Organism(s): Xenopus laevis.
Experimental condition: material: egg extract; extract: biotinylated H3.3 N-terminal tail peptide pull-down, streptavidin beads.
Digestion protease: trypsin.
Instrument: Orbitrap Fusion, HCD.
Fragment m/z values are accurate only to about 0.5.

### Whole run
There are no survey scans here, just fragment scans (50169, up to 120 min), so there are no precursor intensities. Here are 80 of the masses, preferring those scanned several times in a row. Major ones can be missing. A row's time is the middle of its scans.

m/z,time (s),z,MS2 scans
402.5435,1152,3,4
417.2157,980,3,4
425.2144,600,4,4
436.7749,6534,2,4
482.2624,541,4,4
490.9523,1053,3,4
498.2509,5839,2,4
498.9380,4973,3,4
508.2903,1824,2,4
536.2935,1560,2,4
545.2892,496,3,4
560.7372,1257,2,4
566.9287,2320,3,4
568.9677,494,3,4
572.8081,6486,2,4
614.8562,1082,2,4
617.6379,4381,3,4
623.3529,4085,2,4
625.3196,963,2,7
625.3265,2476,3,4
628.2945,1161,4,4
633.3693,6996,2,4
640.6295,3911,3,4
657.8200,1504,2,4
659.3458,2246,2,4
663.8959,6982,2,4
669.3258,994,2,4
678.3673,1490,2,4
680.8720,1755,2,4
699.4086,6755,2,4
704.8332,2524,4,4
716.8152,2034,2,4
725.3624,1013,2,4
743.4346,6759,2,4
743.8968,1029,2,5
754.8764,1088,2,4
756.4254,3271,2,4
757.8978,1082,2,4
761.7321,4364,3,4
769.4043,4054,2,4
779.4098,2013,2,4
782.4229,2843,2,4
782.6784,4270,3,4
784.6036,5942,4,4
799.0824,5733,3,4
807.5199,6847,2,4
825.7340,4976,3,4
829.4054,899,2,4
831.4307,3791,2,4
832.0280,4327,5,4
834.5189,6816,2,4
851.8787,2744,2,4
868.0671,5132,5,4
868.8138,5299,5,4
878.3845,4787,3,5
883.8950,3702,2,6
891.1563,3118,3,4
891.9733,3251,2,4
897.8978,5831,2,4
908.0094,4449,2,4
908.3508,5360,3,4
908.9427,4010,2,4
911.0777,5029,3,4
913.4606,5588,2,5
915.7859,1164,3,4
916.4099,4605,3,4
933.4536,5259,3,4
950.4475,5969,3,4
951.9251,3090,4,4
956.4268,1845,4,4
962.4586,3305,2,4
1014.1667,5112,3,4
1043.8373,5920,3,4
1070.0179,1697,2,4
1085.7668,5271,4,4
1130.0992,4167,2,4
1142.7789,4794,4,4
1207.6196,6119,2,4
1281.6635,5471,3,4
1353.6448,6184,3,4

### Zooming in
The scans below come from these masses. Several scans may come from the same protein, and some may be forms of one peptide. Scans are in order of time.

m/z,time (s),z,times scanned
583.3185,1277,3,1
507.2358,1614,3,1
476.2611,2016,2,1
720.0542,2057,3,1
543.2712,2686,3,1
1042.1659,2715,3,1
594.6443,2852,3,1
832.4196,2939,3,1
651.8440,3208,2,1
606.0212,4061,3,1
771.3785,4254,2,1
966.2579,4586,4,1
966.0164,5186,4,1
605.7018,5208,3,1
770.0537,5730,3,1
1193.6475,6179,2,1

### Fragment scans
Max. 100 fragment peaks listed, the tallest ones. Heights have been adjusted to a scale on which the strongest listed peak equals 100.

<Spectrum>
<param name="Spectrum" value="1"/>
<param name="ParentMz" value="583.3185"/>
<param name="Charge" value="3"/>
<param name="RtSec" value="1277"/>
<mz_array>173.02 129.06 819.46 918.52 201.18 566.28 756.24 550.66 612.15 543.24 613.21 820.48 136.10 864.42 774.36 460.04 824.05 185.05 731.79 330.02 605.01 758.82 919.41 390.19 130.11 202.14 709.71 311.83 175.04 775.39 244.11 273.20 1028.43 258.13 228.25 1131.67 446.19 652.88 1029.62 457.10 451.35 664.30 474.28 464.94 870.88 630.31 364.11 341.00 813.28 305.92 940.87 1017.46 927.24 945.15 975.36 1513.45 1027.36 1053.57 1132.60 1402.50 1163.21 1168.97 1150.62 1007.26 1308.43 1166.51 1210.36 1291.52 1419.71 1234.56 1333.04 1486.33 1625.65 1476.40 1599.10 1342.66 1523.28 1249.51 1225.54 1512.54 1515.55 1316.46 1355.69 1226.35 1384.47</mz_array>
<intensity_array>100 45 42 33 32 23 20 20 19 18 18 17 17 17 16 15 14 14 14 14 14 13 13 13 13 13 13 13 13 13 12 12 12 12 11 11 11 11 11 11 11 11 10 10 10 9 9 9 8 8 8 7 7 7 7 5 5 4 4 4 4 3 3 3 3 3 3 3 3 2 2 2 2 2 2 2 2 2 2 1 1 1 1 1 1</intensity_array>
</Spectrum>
Peak labels: 244.11 [y4++] | 819.46 [y8] | 918.52 [y9] | 460.04 [y9++] | 1017.46 [y10] | 1131.67 [y11] | 566.28 [y11++] | 709.71 [y14++] | 774.36 [y15++] | 824.05 [y16++] | 201.18 [b2] | 330.02 [b3] | 129.06 [y1-H2O] | 258.13 [y2-NH3] | 543.24 [b11-H2O++] | 173.02 [a2] | 820.48 [y8 iso1] | 919.41 [y9 iso1] | 1132.60 [y11 iso1]
Interpretation: TVEGTENVVSSTGIVKK, probability 50%; TVEGTENVVSSTGLVKK, probability 50%
From: Gamma-synuclein (XELAEV_18034947mg, A0A974CET7)

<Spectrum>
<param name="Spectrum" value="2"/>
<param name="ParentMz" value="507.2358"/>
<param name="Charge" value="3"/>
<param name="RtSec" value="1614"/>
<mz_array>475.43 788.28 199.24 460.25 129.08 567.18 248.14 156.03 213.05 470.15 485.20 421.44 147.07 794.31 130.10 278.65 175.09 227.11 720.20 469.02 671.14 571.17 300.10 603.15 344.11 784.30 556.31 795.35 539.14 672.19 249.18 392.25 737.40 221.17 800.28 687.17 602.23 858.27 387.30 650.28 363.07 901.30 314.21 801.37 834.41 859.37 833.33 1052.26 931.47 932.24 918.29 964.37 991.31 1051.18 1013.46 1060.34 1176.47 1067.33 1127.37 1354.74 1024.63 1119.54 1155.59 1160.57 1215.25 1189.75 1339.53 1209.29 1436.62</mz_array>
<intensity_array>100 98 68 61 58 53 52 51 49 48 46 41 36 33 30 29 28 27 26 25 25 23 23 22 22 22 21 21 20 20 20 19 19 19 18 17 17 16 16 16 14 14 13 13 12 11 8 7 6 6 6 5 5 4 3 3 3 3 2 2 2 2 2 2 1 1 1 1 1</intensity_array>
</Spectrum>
Peak labels: 147.07 [y1] | 248.14 [y2] | 363.07 [y3] | 460.25 [y4] | 720.20 [y6] | 833.33 [y7] | 964.37 [y8] | 556.31 [b5] | 278.65 [b5++] | 344.11 [b6++] | 800.28 [b7] | 931.47 [b8] | 1060.34 [b9] | 129.08 [y1-H2O] | 314.21 [b3-H2O] | 539.14 [b5-NH3] | 687.17 [b6 or b12++]
Interpretation: PAYHSMLMEPDTK, probability 99%
From: Actin-related protein 2/3 complex subunit 3-A (arpc3-a, A1DPK7)

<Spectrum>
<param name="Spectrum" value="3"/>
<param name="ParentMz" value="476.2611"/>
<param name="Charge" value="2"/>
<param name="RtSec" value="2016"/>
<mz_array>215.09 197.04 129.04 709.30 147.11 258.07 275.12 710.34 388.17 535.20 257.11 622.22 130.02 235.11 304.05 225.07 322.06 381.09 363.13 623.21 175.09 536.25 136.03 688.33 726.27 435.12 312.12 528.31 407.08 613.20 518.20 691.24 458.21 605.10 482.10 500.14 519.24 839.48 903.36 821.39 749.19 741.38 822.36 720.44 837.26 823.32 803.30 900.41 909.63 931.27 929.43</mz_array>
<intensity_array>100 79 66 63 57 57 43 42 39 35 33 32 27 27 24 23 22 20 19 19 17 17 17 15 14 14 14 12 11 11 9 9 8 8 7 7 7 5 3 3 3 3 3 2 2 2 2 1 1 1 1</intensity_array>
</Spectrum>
Peak labels: 147.11 [y1] | 275.12 [y2] | 388.17 [y3] | 535.20 [y4] | 622.22 [y5] | 709.30 [y6] | 129.04 [y1-H2O] | 257.11 [y2-H2O] | 258.07 [y2-NH3] | 518.20 [y4-NH3] | 691.24 [y6-H2O] | 225.07 [b2-H2O] | 312.12 [b3-H2O] | 215.09 [a2]
Interpretation: ELSSFIQK, probability 99%
From: Vitamin D-binding protein (GC, Q3MHN5, Bos taurus), a common contaminant

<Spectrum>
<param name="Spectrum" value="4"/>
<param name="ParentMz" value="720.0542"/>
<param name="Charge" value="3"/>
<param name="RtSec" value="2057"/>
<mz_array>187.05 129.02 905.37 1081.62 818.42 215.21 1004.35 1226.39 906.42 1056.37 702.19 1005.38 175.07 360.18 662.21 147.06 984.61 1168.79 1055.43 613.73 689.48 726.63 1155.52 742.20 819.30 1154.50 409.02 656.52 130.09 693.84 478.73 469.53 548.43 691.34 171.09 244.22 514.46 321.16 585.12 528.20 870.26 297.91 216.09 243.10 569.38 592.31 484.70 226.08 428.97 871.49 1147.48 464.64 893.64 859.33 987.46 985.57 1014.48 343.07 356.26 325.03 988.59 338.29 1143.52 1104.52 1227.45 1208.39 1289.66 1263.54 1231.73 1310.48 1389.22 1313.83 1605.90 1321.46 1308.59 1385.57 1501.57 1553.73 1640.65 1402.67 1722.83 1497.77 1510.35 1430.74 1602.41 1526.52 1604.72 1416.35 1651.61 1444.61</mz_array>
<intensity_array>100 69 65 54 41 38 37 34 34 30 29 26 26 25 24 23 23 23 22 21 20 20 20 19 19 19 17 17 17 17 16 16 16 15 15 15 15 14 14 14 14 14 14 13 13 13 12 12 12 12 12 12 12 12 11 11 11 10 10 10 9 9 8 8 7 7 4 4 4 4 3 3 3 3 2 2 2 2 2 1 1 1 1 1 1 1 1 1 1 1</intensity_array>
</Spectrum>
Peak labels: 147.06 [y1] | 321.16 [y3] | 662.21 [y6] | 818.42 [y8] | 905.37 [y9] | 1004.35 [y10] | 1231.73 [y13] | 244.22 [b4++] | 464.64 [b9++] | 1055.43 [b11] | 528.20 [b11++] | 1154.50 [b12] | 129.02 [y1-H2O] | 987.46 [y10-NH3] | 870.26 [b8 or b18++] | 819.30 [y8 iso1] | 906.42 [y9 iso1] | 1005.38 [y10 iso1]
Interpretation: TKEQANVVGGAVVSGVNQVSSK, probability 99%
From: a variant or close relative of Gamma-synuclein (XELAEV_18034947mg, A0A974CET7)

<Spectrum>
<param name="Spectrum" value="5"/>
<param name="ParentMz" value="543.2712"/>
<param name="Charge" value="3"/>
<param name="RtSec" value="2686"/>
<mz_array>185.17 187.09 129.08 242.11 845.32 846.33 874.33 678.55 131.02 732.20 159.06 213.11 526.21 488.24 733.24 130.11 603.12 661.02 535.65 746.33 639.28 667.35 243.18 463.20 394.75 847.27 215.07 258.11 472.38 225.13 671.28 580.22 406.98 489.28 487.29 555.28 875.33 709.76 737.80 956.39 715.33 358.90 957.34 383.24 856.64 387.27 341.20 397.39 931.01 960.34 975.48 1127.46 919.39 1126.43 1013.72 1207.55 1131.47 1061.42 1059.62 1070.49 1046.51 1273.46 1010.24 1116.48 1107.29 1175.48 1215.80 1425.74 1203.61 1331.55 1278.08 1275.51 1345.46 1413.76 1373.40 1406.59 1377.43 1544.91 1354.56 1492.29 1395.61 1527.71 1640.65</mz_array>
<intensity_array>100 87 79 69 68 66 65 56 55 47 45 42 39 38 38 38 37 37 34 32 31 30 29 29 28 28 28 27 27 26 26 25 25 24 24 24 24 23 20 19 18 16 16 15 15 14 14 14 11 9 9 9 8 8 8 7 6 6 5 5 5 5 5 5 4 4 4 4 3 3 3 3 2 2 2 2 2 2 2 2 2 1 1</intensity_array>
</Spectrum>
Peak labels: no assignments
Interpretation: no reliable match

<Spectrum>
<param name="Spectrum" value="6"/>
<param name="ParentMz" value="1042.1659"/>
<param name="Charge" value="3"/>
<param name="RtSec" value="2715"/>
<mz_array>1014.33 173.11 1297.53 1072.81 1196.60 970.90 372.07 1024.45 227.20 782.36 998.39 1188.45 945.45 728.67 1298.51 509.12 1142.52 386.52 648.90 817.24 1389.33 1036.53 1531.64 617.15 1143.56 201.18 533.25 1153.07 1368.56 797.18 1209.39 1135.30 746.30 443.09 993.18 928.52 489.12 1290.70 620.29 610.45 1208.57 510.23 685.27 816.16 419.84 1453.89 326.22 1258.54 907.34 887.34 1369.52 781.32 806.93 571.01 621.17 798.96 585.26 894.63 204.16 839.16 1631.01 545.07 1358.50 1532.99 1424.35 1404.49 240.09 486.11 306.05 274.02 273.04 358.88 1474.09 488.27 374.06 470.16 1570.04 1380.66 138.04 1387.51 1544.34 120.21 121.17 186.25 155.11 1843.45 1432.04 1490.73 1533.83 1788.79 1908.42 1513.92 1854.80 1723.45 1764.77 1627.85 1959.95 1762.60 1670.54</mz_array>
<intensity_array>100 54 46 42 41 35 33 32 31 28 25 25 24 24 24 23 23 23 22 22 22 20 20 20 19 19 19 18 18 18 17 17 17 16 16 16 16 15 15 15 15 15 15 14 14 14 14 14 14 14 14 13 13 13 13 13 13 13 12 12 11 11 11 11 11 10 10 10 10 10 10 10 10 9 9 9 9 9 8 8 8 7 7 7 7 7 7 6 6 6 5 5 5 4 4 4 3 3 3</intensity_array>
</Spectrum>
Peak labels: 138.04 [y2++] | 372.07 [y3] | 509.12 [y4] | 782.36 [y7] | 1297.53 [y12] | 1368.56 [y13] | 1531.64 [y14] | 816.16 [y15++] | 1788.79 [y17] | 1959.95 [y19] | 1196.60 [y23++] | 1389.33 [y27++] | 201.18 [b2] | 620.29 [b6] | 797.18 [b16++] | 1258.54 [b25++] | 806.93 [y15-H2O++] | 488.27 [b5-H2O] | 817.24 [b8-NH3] | 945.45 [b9-H2O] | 173.11 [a2] | 120.21 [imm. F] | 1298.51 [y12 iso1] | 1369.52 [y13 iso1]
Interpretation: TVFGTNITETTGNGTVYASNANEATTHPQK, probability 99%
From: Condensin-2 complex subunit D3-L (ncapd3.L, Q6GN08)

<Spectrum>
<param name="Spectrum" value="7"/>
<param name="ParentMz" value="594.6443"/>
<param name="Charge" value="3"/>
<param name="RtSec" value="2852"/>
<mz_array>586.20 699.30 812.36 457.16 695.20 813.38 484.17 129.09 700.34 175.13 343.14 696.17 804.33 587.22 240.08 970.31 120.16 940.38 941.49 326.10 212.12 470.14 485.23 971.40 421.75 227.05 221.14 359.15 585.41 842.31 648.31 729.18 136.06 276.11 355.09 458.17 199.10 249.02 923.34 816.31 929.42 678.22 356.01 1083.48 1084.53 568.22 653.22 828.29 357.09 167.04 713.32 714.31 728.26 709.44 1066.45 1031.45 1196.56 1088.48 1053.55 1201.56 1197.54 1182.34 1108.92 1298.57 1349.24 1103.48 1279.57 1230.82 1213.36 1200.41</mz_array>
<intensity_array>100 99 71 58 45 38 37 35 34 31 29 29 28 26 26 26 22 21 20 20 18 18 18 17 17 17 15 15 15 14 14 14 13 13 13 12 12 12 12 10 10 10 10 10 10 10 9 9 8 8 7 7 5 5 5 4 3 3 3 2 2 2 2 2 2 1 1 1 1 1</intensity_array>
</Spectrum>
Peak labels: 175.13 [y1] | 343.14 [y3] | 457.16 [y4] | 586.20 [y5] | 699.30 [y6] | 812.36 [y7] | 940.38 [y8] | 1201.56 [y10] | 1298.57 [y11] | 355.09 [b3] | 484.17 [b4] | 695.20 [b6] | 842.31 [b7] | 421.75 [b7++] | 970.31 [b8] | 1083.48 [b9] | 1196.56 [b10] | 804.33 [b14++] | 326.10 [y3-NH3] | 568.22 [y5-H2O] | 240.08 [b2-H2O] | 678.22 [b6-NH3] | 1066.45 [b9-NH3] | 458.17 [y4 iso1] | 587.22 [y5 iso1] | 700.34 [y6 iso1] | 813.38 [y7 iso1] | 971.40 [b8 iso1] | 1197.54 [b10 iso1]
Interpretation: KEPEPNFQLLENPAR, probability 99%
From: 26S proteasome non-ATPase regulatory subunit 1 (psmd1.L, Q4V874)

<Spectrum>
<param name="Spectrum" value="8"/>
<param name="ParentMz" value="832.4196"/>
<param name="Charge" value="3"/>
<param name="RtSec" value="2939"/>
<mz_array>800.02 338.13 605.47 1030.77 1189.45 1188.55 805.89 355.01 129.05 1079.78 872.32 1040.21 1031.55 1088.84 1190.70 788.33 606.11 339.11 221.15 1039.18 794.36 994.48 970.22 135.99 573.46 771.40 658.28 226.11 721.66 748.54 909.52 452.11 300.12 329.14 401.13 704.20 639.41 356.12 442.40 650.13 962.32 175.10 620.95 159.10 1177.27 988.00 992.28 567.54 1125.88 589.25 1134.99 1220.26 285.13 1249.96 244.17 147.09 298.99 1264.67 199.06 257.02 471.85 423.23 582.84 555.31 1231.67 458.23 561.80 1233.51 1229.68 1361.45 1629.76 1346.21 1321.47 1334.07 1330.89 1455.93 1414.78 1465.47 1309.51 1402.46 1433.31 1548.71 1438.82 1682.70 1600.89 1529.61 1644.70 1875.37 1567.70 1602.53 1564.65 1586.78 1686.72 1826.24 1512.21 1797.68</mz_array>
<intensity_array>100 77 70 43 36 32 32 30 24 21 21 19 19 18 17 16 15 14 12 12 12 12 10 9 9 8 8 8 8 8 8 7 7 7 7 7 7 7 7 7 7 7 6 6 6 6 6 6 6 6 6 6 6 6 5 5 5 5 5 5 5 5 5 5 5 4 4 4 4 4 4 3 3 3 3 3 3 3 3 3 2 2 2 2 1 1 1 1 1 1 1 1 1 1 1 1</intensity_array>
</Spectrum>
Peak labels: no assignments
Interpretation: unknown

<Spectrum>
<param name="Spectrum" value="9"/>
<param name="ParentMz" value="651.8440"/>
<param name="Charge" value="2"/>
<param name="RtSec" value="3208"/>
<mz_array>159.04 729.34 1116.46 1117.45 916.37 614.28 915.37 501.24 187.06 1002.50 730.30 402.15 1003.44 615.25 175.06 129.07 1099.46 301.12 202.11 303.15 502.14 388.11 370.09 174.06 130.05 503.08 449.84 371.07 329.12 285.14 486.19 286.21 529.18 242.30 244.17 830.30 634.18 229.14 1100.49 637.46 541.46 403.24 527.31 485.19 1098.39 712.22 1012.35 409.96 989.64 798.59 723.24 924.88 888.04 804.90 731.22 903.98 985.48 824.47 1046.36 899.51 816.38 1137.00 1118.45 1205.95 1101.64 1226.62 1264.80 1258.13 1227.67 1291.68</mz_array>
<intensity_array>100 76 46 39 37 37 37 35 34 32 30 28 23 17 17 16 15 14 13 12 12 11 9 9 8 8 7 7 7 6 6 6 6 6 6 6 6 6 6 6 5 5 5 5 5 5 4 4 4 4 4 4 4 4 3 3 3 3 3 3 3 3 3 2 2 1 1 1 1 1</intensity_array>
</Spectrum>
Peak labels: 175.06 [y1] | 303.15 [y2] | 402.15 [y3] | 501.24 [y4] | 614.28 [y5] | 729.34 [y6] | 915.37 [y7] | 1002.50 [y8] | 1116.46 [y9] | 187.06 [b2] | 301.12 [b3] | 388.11 [b4] | 285.14 [y2-H2O] | 985.48 [y8-NH3] | 1099.46 [y9-NH3] | 370.09 [b4-H2O] | 403.24 [y3 iso1] | 502.14 [y4 iso1] | 615.25 [y5 iso1] | 730.30 [y6 iso1] | 1003.44 [y8 iso1] | 1117.45 [y9 iso1]
Interpretation: SVNSWDIVVQR, probability 99%
From: Eukaryotic translation initiation factor 3 subunit D (eif3d, Q7ZTM9)

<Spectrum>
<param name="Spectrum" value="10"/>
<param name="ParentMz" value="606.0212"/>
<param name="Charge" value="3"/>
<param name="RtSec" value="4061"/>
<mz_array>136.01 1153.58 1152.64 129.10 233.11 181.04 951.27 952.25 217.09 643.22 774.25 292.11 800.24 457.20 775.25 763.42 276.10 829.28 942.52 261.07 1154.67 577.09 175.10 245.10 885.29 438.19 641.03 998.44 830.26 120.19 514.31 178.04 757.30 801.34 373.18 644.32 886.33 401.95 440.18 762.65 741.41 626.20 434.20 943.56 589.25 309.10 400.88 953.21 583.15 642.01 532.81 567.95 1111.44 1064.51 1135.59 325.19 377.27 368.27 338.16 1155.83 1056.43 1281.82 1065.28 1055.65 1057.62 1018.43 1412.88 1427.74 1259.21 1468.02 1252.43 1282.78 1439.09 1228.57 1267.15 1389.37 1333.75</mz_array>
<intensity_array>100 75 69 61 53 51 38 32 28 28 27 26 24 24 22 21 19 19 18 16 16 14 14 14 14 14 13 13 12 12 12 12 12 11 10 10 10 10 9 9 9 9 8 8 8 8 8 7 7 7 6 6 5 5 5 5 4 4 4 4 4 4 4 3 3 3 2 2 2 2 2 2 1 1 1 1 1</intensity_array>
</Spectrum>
Peak labels: 175.10 [y1] | 514.31 [y4] | 741.41 [y7] | 942.52 [y9] | 1055.65 [y10] | 1152.64 [y11] | 577.09 [y11++] | 641.03 [y12++] | 1427.74 [y13] | 763.42 [y14++] | 292.11 [b2] | 438.19 [b7++] | 1135.59 [y11-NH3] | 567.95 [y11-H2O++] | 120.19 [imm. F] | 136.01 [imm. Y] | 943.56 [y9 iso1]
Interpretation: YQPFKPLSNGGIIILR, probability 99%
From: 26S proteasome non-ATPase regulatory subunit 1 (psmd1.L, Q4V874)

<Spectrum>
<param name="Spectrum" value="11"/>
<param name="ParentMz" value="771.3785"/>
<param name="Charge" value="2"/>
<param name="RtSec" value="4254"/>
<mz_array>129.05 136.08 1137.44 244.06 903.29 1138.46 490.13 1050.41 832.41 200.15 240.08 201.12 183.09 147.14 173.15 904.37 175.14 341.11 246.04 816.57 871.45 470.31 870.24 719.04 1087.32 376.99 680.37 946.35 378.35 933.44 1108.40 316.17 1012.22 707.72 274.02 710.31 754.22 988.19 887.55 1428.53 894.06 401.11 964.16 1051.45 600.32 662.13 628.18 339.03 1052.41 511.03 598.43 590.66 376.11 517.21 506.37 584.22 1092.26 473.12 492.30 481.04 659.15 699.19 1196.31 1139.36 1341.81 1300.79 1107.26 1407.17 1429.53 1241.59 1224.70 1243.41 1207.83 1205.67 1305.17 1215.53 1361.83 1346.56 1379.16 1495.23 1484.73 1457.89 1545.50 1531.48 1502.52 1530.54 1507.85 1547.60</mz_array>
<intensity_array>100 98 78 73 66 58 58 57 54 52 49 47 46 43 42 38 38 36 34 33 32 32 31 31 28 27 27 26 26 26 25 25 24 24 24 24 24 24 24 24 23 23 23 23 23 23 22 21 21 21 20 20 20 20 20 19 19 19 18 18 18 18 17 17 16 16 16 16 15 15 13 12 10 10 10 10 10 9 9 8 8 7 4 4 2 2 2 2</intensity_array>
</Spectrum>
Peak labels: 175.14 [y1] | 246.04 [y2] | 490.13 [y4] | 832.41 [y7] | 903.29 [y8] | 1050.41 [y9] | 1137.44 [y10] | 1428.53 [y13] | 492.30 [b5] | 710.31 [b7] | 376.11 [y3-NH3] | 473.12 [y4-NH3] | 183.09 [b2-H2O] | 240.08 [b3-H2O] | 173.15 [a2] | 376.99 [a4] | 904.37 [y8 iso1] | 1051.45 [y9 iso1] | 1138.46 [y10 iso1] | 1429.53 [y13 iso1]
Interpretation: ISGFSFANNNPFAR, probability 99%
From: Centrosome and spindle pole-associated protein 1 isoform X1 (cspp1.L, A0A8J1L1F0)

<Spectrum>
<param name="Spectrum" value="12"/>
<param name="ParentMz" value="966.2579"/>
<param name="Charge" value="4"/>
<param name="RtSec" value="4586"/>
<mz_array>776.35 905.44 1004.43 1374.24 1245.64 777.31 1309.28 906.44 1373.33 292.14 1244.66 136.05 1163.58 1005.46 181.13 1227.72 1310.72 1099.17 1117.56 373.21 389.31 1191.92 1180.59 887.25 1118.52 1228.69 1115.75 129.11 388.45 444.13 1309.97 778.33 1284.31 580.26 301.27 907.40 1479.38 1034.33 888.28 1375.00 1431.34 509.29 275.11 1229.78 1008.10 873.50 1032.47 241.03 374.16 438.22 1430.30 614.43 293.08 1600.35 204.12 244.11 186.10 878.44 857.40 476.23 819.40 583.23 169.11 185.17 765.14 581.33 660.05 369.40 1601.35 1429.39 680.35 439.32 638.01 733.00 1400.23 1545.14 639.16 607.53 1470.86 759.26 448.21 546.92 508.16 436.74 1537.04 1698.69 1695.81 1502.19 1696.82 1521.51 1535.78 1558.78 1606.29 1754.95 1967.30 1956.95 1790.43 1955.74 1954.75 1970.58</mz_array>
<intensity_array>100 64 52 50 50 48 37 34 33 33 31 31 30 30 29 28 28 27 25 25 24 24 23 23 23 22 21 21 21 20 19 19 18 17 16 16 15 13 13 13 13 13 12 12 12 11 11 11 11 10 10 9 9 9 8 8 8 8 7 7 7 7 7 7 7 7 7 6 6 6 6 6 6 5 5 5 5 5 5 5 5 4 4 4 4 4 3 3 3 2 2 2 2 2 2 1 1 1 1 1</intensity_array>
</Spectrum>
Peak labels: 244.11 [y2] | 301.27 [y3] | 438.22 [y4] | 509.29 [y5] | 580.26 [y6] | 776.35 [y8] | 905.44 [y9] | 1004.43 [y10] | 1117.56 [y11] | 1245.64 [y12] | 292.14 [b2] | 765.14 [b14++] | 1115.75 [b20++] | 1180.59 [b21++] | 1244.66 [b22++] | 1309.28 [b23++] | 1373.33 [b24++] | 1479.38 [b26++] | 129.11 [y1-H2O] | 275.11 [b2-NH3] | 857.40 [b7-NH3] | 508.16 [a4] | 1227.72 [y12-H2O or y34-H2O+++] | 136.05 [imm. Y] | 581.33 [y6 iso1] | 777.31 [y8 iso1] | 906.44 [y9 iso1] | 1005.46 [y10 iso1]
Interpretation: YQPFKPLSNGGIIILRDTSEEEEQLVEPVAAHGPK, probability 99%
From: 26S proteasome non-ATPase regulatory subunit 1 (psmd1.L, Q4V874)

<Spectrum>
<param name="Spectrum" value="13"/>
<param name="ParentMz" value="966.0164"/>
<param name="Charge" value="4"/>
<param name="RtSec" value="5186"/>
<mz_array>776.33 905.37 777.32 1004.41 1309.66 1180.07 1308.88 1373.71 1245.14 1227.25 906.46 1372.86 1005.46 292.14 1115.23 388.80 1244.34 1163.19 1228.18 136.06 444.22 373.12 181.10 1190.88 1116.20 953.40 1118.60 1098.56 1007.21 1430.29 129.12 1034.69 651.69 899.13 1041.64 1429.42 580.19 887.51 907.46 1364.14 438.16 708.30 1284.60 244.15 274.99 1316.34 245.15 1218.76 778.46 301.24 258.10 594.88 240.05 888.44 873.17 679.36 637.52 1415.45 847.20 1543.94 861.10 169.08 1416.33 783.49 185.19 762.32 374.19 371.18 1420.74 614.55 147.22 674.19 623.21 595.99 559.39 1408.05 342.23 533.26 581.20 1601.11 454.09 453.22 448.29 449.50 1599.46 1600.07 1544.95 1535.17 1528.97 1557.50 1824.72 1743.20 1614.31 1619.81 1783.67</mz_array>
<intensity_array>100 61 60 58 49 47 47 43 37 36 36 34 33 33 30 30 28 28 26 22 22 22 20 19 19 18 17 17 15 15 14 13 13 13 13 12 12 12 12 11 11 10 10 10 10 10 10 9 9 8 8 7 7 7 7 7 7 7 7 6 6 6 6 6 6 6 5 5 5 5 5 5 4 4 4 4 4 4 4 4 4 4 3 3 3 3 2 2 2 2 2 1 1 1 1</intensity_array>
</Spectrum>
Peak labels: 244.15 [y2] | 301.24 [y3] | 438.16 [y4] | 580.19 [y6] | 679.36 [y7] | 776.33 [y8] | 388.80 [y8++] | 905.37 [y9] | 453.22 [y9++] | 1004.41 [y10] | 559.39 [y11++] | 623.21 [y12++] | 1599.46 [y30++] | 1190.88 [y33+++] | 292.14 [b2] | 594.88 [b11++] | 651.69 [b12++] | 708.30 [b13++] | 899.13 [b16++] | 1007.21 [b18++] | 1115.23 [b20++] | 1180.07 [b21++] | 1244.34 [b22++] | 1308.88 [b23++] | 1372.86 [b24++] | 1429.42 [b25++] | 953.40 [b25+++] | 274.99 [b2-NH3] | 371.18 [b3-H2O] | 1284.60 [b12-NH3] | 1041.64 [b19-H2O++] | 1364.14 [b24-NH3++ or b24-H2O++] | 136.06 [imm. Y] | 581.20 [y6 iso1] | 777.32 [y8 iso1] | 906.46 [y9 iso1] | 1005.46 [y10 iso1]
Interpretation: YQPFKPLSIGGIIILRDTSEEEEQLVEPVAAHGPK, probability 99%
From: a variant or close relative of 26S proteasome non-ATPase regulatory subunit 1 (psmd1.L, Q4V874)

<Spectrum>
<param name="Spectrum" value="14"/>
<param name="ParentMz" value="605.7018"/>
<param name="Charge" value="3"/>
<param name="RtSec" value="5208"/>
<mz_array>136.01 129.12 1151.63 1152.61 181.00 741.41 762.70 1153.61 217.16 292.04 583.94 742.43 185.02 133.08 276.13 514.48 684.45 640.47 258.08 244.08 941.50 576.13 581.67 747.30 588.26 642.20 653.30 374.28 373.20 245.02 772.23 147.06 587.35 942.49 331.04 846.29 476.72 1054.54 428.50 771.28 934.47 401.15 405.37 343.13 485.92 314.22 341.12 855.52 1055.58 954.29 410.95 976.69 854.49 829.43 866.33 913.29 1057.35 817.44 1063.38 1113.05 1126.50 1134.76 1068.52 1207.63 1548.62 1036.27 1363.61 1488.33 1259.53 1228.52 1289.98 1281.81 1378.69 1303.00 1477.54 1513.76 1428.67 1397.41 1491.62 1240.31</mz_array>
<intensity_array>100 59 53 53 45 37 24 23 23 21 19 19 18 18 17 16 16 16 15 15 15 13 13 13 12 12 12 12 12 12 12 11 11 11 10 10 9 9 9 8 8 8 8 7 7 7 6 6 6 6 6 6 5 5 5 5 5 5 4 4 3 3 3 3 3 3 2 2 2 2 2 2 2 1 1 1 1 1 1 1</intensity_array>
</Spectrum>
Peak labels: 401.15 [y3] | 514.48 [y4] | 258.08 [y4++] | 314.22 [y5++] | 684.45 [y6] | 343.13 [y6++] | 741.41 [y7] | 854.49 [y8] | 941.50 [y9] | 1054.54 [y10] | 1151.63 [y11] | 576.13 [y11++] | 640.47 [y12++] | 762.70 [y14++] | 292.04 [b2] | 817.44 [y15-H2O++] | 642.20 [b12-H2O++] | 136.01 [imm. Y] | 742.43 [y7 iso1] | 942.49 [y9 iso1] | 1055.58 [y10 iso1]
Interpretation: YQPFKPLSIGGIIILR, probability 99%
From: a variant or close relative of 26S proteasome non-ATPase regulatory subunit 1 (psmd1.L, Q4V874)

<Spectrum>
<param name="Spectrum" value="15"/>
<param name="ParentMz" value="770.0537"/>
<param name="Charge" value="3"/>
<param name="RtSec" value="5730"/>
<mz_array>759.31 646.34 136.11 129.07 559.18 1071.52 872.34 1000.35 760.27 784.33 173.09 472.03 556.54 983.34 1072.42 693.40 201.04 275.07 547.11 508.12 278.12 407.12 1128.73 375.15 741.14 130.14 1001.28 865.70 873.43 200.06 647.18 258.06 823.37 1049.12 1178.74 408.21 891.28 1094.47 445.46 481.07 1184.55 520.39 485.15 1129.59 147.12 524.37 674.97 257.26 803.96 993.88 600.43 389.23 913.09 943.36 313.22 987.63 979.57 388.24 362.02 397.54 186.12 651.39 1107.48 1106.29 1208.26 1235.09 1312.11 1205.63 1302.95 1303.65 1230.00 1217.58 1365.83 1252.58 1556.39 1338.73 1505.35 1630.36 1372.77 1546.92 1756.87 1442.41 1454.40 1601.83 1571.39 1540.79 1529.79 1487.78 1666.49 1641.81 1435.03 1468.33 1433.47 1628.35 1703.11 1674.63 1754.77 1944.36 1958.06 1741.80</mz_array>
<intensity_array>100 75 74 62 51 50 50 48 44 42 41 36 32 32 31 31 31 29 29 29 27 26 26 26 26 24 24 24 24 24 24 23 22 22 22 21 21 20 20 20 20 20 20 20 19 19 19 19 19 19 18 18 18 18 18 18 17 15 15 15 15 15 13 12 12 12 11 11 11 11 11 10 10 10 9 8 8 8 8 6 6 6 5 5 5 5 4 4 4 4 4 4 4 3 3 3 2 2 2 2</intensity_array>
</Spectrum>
Peak labels: 147.12 [y1] | 275.07 [y2] | 388.24 [y3] | 559.18 [y5] | 646.34 [y6] | 759.31 [y7] | 1000.35 [y9] | 1071.52 [y10] | 1184.55 [y11] | 407.12 [b3] | 508.12 [b4] | 693.40 [b6] | 129.07 [y1-H2O] | 258.06 [y2-NH3] | 485.15 [y4-NH3] | 547.11 [b5-H2O] | 891.28 [b8-H2O] | 1106.29 [b10-H2O] | 872.34 [y8 or y16++] | 136.11 [imm. Y] | 647.18 [y6 iso1] | 760.27 [y7 iso1] | 1001.28 [y9 iso1] | 1072.42 [y10 iso1]
Interpretation: (ac)-SYNTGQESSQLAQIISGNIQK, probability 99%
From: Syntaxin-7 (stx7.L, Q7ZWP6)

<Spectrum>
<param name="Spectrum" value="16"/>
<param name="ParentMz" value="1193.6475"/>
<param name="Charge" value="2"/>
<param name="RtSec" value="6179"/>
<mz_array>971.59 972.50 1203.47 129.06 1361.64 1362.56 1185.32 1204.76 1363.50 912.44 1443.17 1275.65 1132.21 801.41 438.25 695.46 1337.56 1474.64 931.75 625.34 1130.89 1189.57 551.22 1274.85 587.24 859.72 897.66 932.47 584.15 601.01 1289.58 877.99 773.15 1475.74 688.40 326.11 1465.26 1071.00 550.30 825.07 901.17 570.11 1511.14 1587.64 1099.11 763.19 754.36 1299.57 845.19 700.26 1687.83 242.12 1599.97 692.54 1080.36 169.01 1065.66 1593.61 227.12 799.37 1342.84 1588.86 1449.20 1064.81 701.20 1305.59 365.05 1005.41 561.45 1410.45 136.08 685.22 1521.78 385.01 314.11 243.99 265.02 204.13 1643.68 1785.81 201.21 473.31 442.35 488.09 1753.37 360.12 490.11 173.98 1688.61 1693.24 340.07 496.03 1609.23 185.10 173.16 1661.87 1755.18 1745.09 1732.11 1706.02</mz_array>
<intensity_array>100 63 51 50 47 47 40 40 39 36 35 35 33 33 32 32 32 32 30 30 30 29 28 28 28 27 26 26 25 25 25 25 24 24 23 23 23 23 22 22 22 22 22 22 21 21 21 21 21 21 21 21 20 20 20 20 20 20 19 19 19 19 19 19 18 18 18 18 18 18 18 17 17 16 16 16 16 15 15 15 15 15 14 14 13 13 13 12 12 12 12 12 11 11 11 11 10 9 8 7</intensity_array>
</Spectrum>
Peak labels: 688.40 [y6] | 971.59 [y9] | 1203.47 [y11] | 1274.85 [y12] | 1361.64 [y13] | 1474.64 [y14] | 1587.64 [y15] | 1785.81 [y17] | 201.21 [b2] | 473.31 [b5] | 601.01 [b6] | 700.26 [b7] | 799.37 [b8] | 912.44 [b9] | 129.06 [y1-H2O] | 385.01 [b4-NH3] | 584.15 [b6-NH3] | 173.16 [a2] | 972.50 [y9 iso1] | 1362.56 [y13 iso1] | 1475.74 [y14 iso1]
Interpretation: LSSNAQVVLLSATMPADVLEVTK, probability 99%
From: RNA helicase (eif4a1.S, Q6AZL6)

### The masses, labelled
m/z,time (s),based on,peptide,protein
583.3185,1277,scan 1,TVEGTENVVSSTGIVKK (I or L uncertain),Gamma-synuclein (A0A974CET7)
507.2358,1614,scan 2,PAYHSMLMEPDTK,arpc3-a
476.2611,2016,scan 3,ELSSFIQK,"GC of Bos taurus, a contaminant"
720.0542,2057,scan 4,TKEQANVVGGAVVSGVNQVSSK,a variant or close relative of Gamma-synuclein (A0A974CET7)
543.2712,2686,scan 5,unlabelled,-
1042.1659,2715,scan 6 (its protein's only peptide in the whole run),TVFGTNITETTGNGTVYASNANEATTHPQK,ncapd3.L (rests on one peptide)
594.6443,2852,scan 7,KEPEPNFQLLENPAR,psmd1.L
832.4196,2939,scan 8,unlabelled,-
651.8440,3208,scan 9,SVNSWDIVVQR,eif3d
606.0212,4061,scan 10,YQPFKPLSNGGIIILR,psmd1.L
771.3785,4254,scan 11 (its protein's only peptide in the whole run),ISGFSFANNNPFAR,cspp1.L (rests on one peptide)
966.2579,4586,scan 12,YQPFKPLSNGGIIILRDTSEEEEQLVEPVAAHGPK,psmd1.L
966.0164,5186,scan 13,YQPFKPLSIGGIIILRDTSEEEEQLVEPVAAHGPK,a variant or close relative of psmd1.L
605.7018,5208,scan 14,YQPFKPLSIGGIIILR,a variant or close relative of psmd1.L
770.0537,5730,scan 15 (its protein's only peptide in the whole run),(ac)-SYNTGQESSQLAQIISGNIQK,stx7.L (rests on one peptide)
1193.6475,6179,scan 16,LSSNAQVVLLSATMPADVLEVTK,eif4a1.S

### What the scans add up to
- Scans 1 and 4: 2 peptides of Gamma-synuclein (XELAEV_18034947mg, A0A974CET7) or of its close relatives.
- Scans 7, 10, 12, 13 and 14: 5 peptides of 26S proteasome non-ATPase regulatory subunit 1 (psmd1.L, Q4V874) or of its close relatives.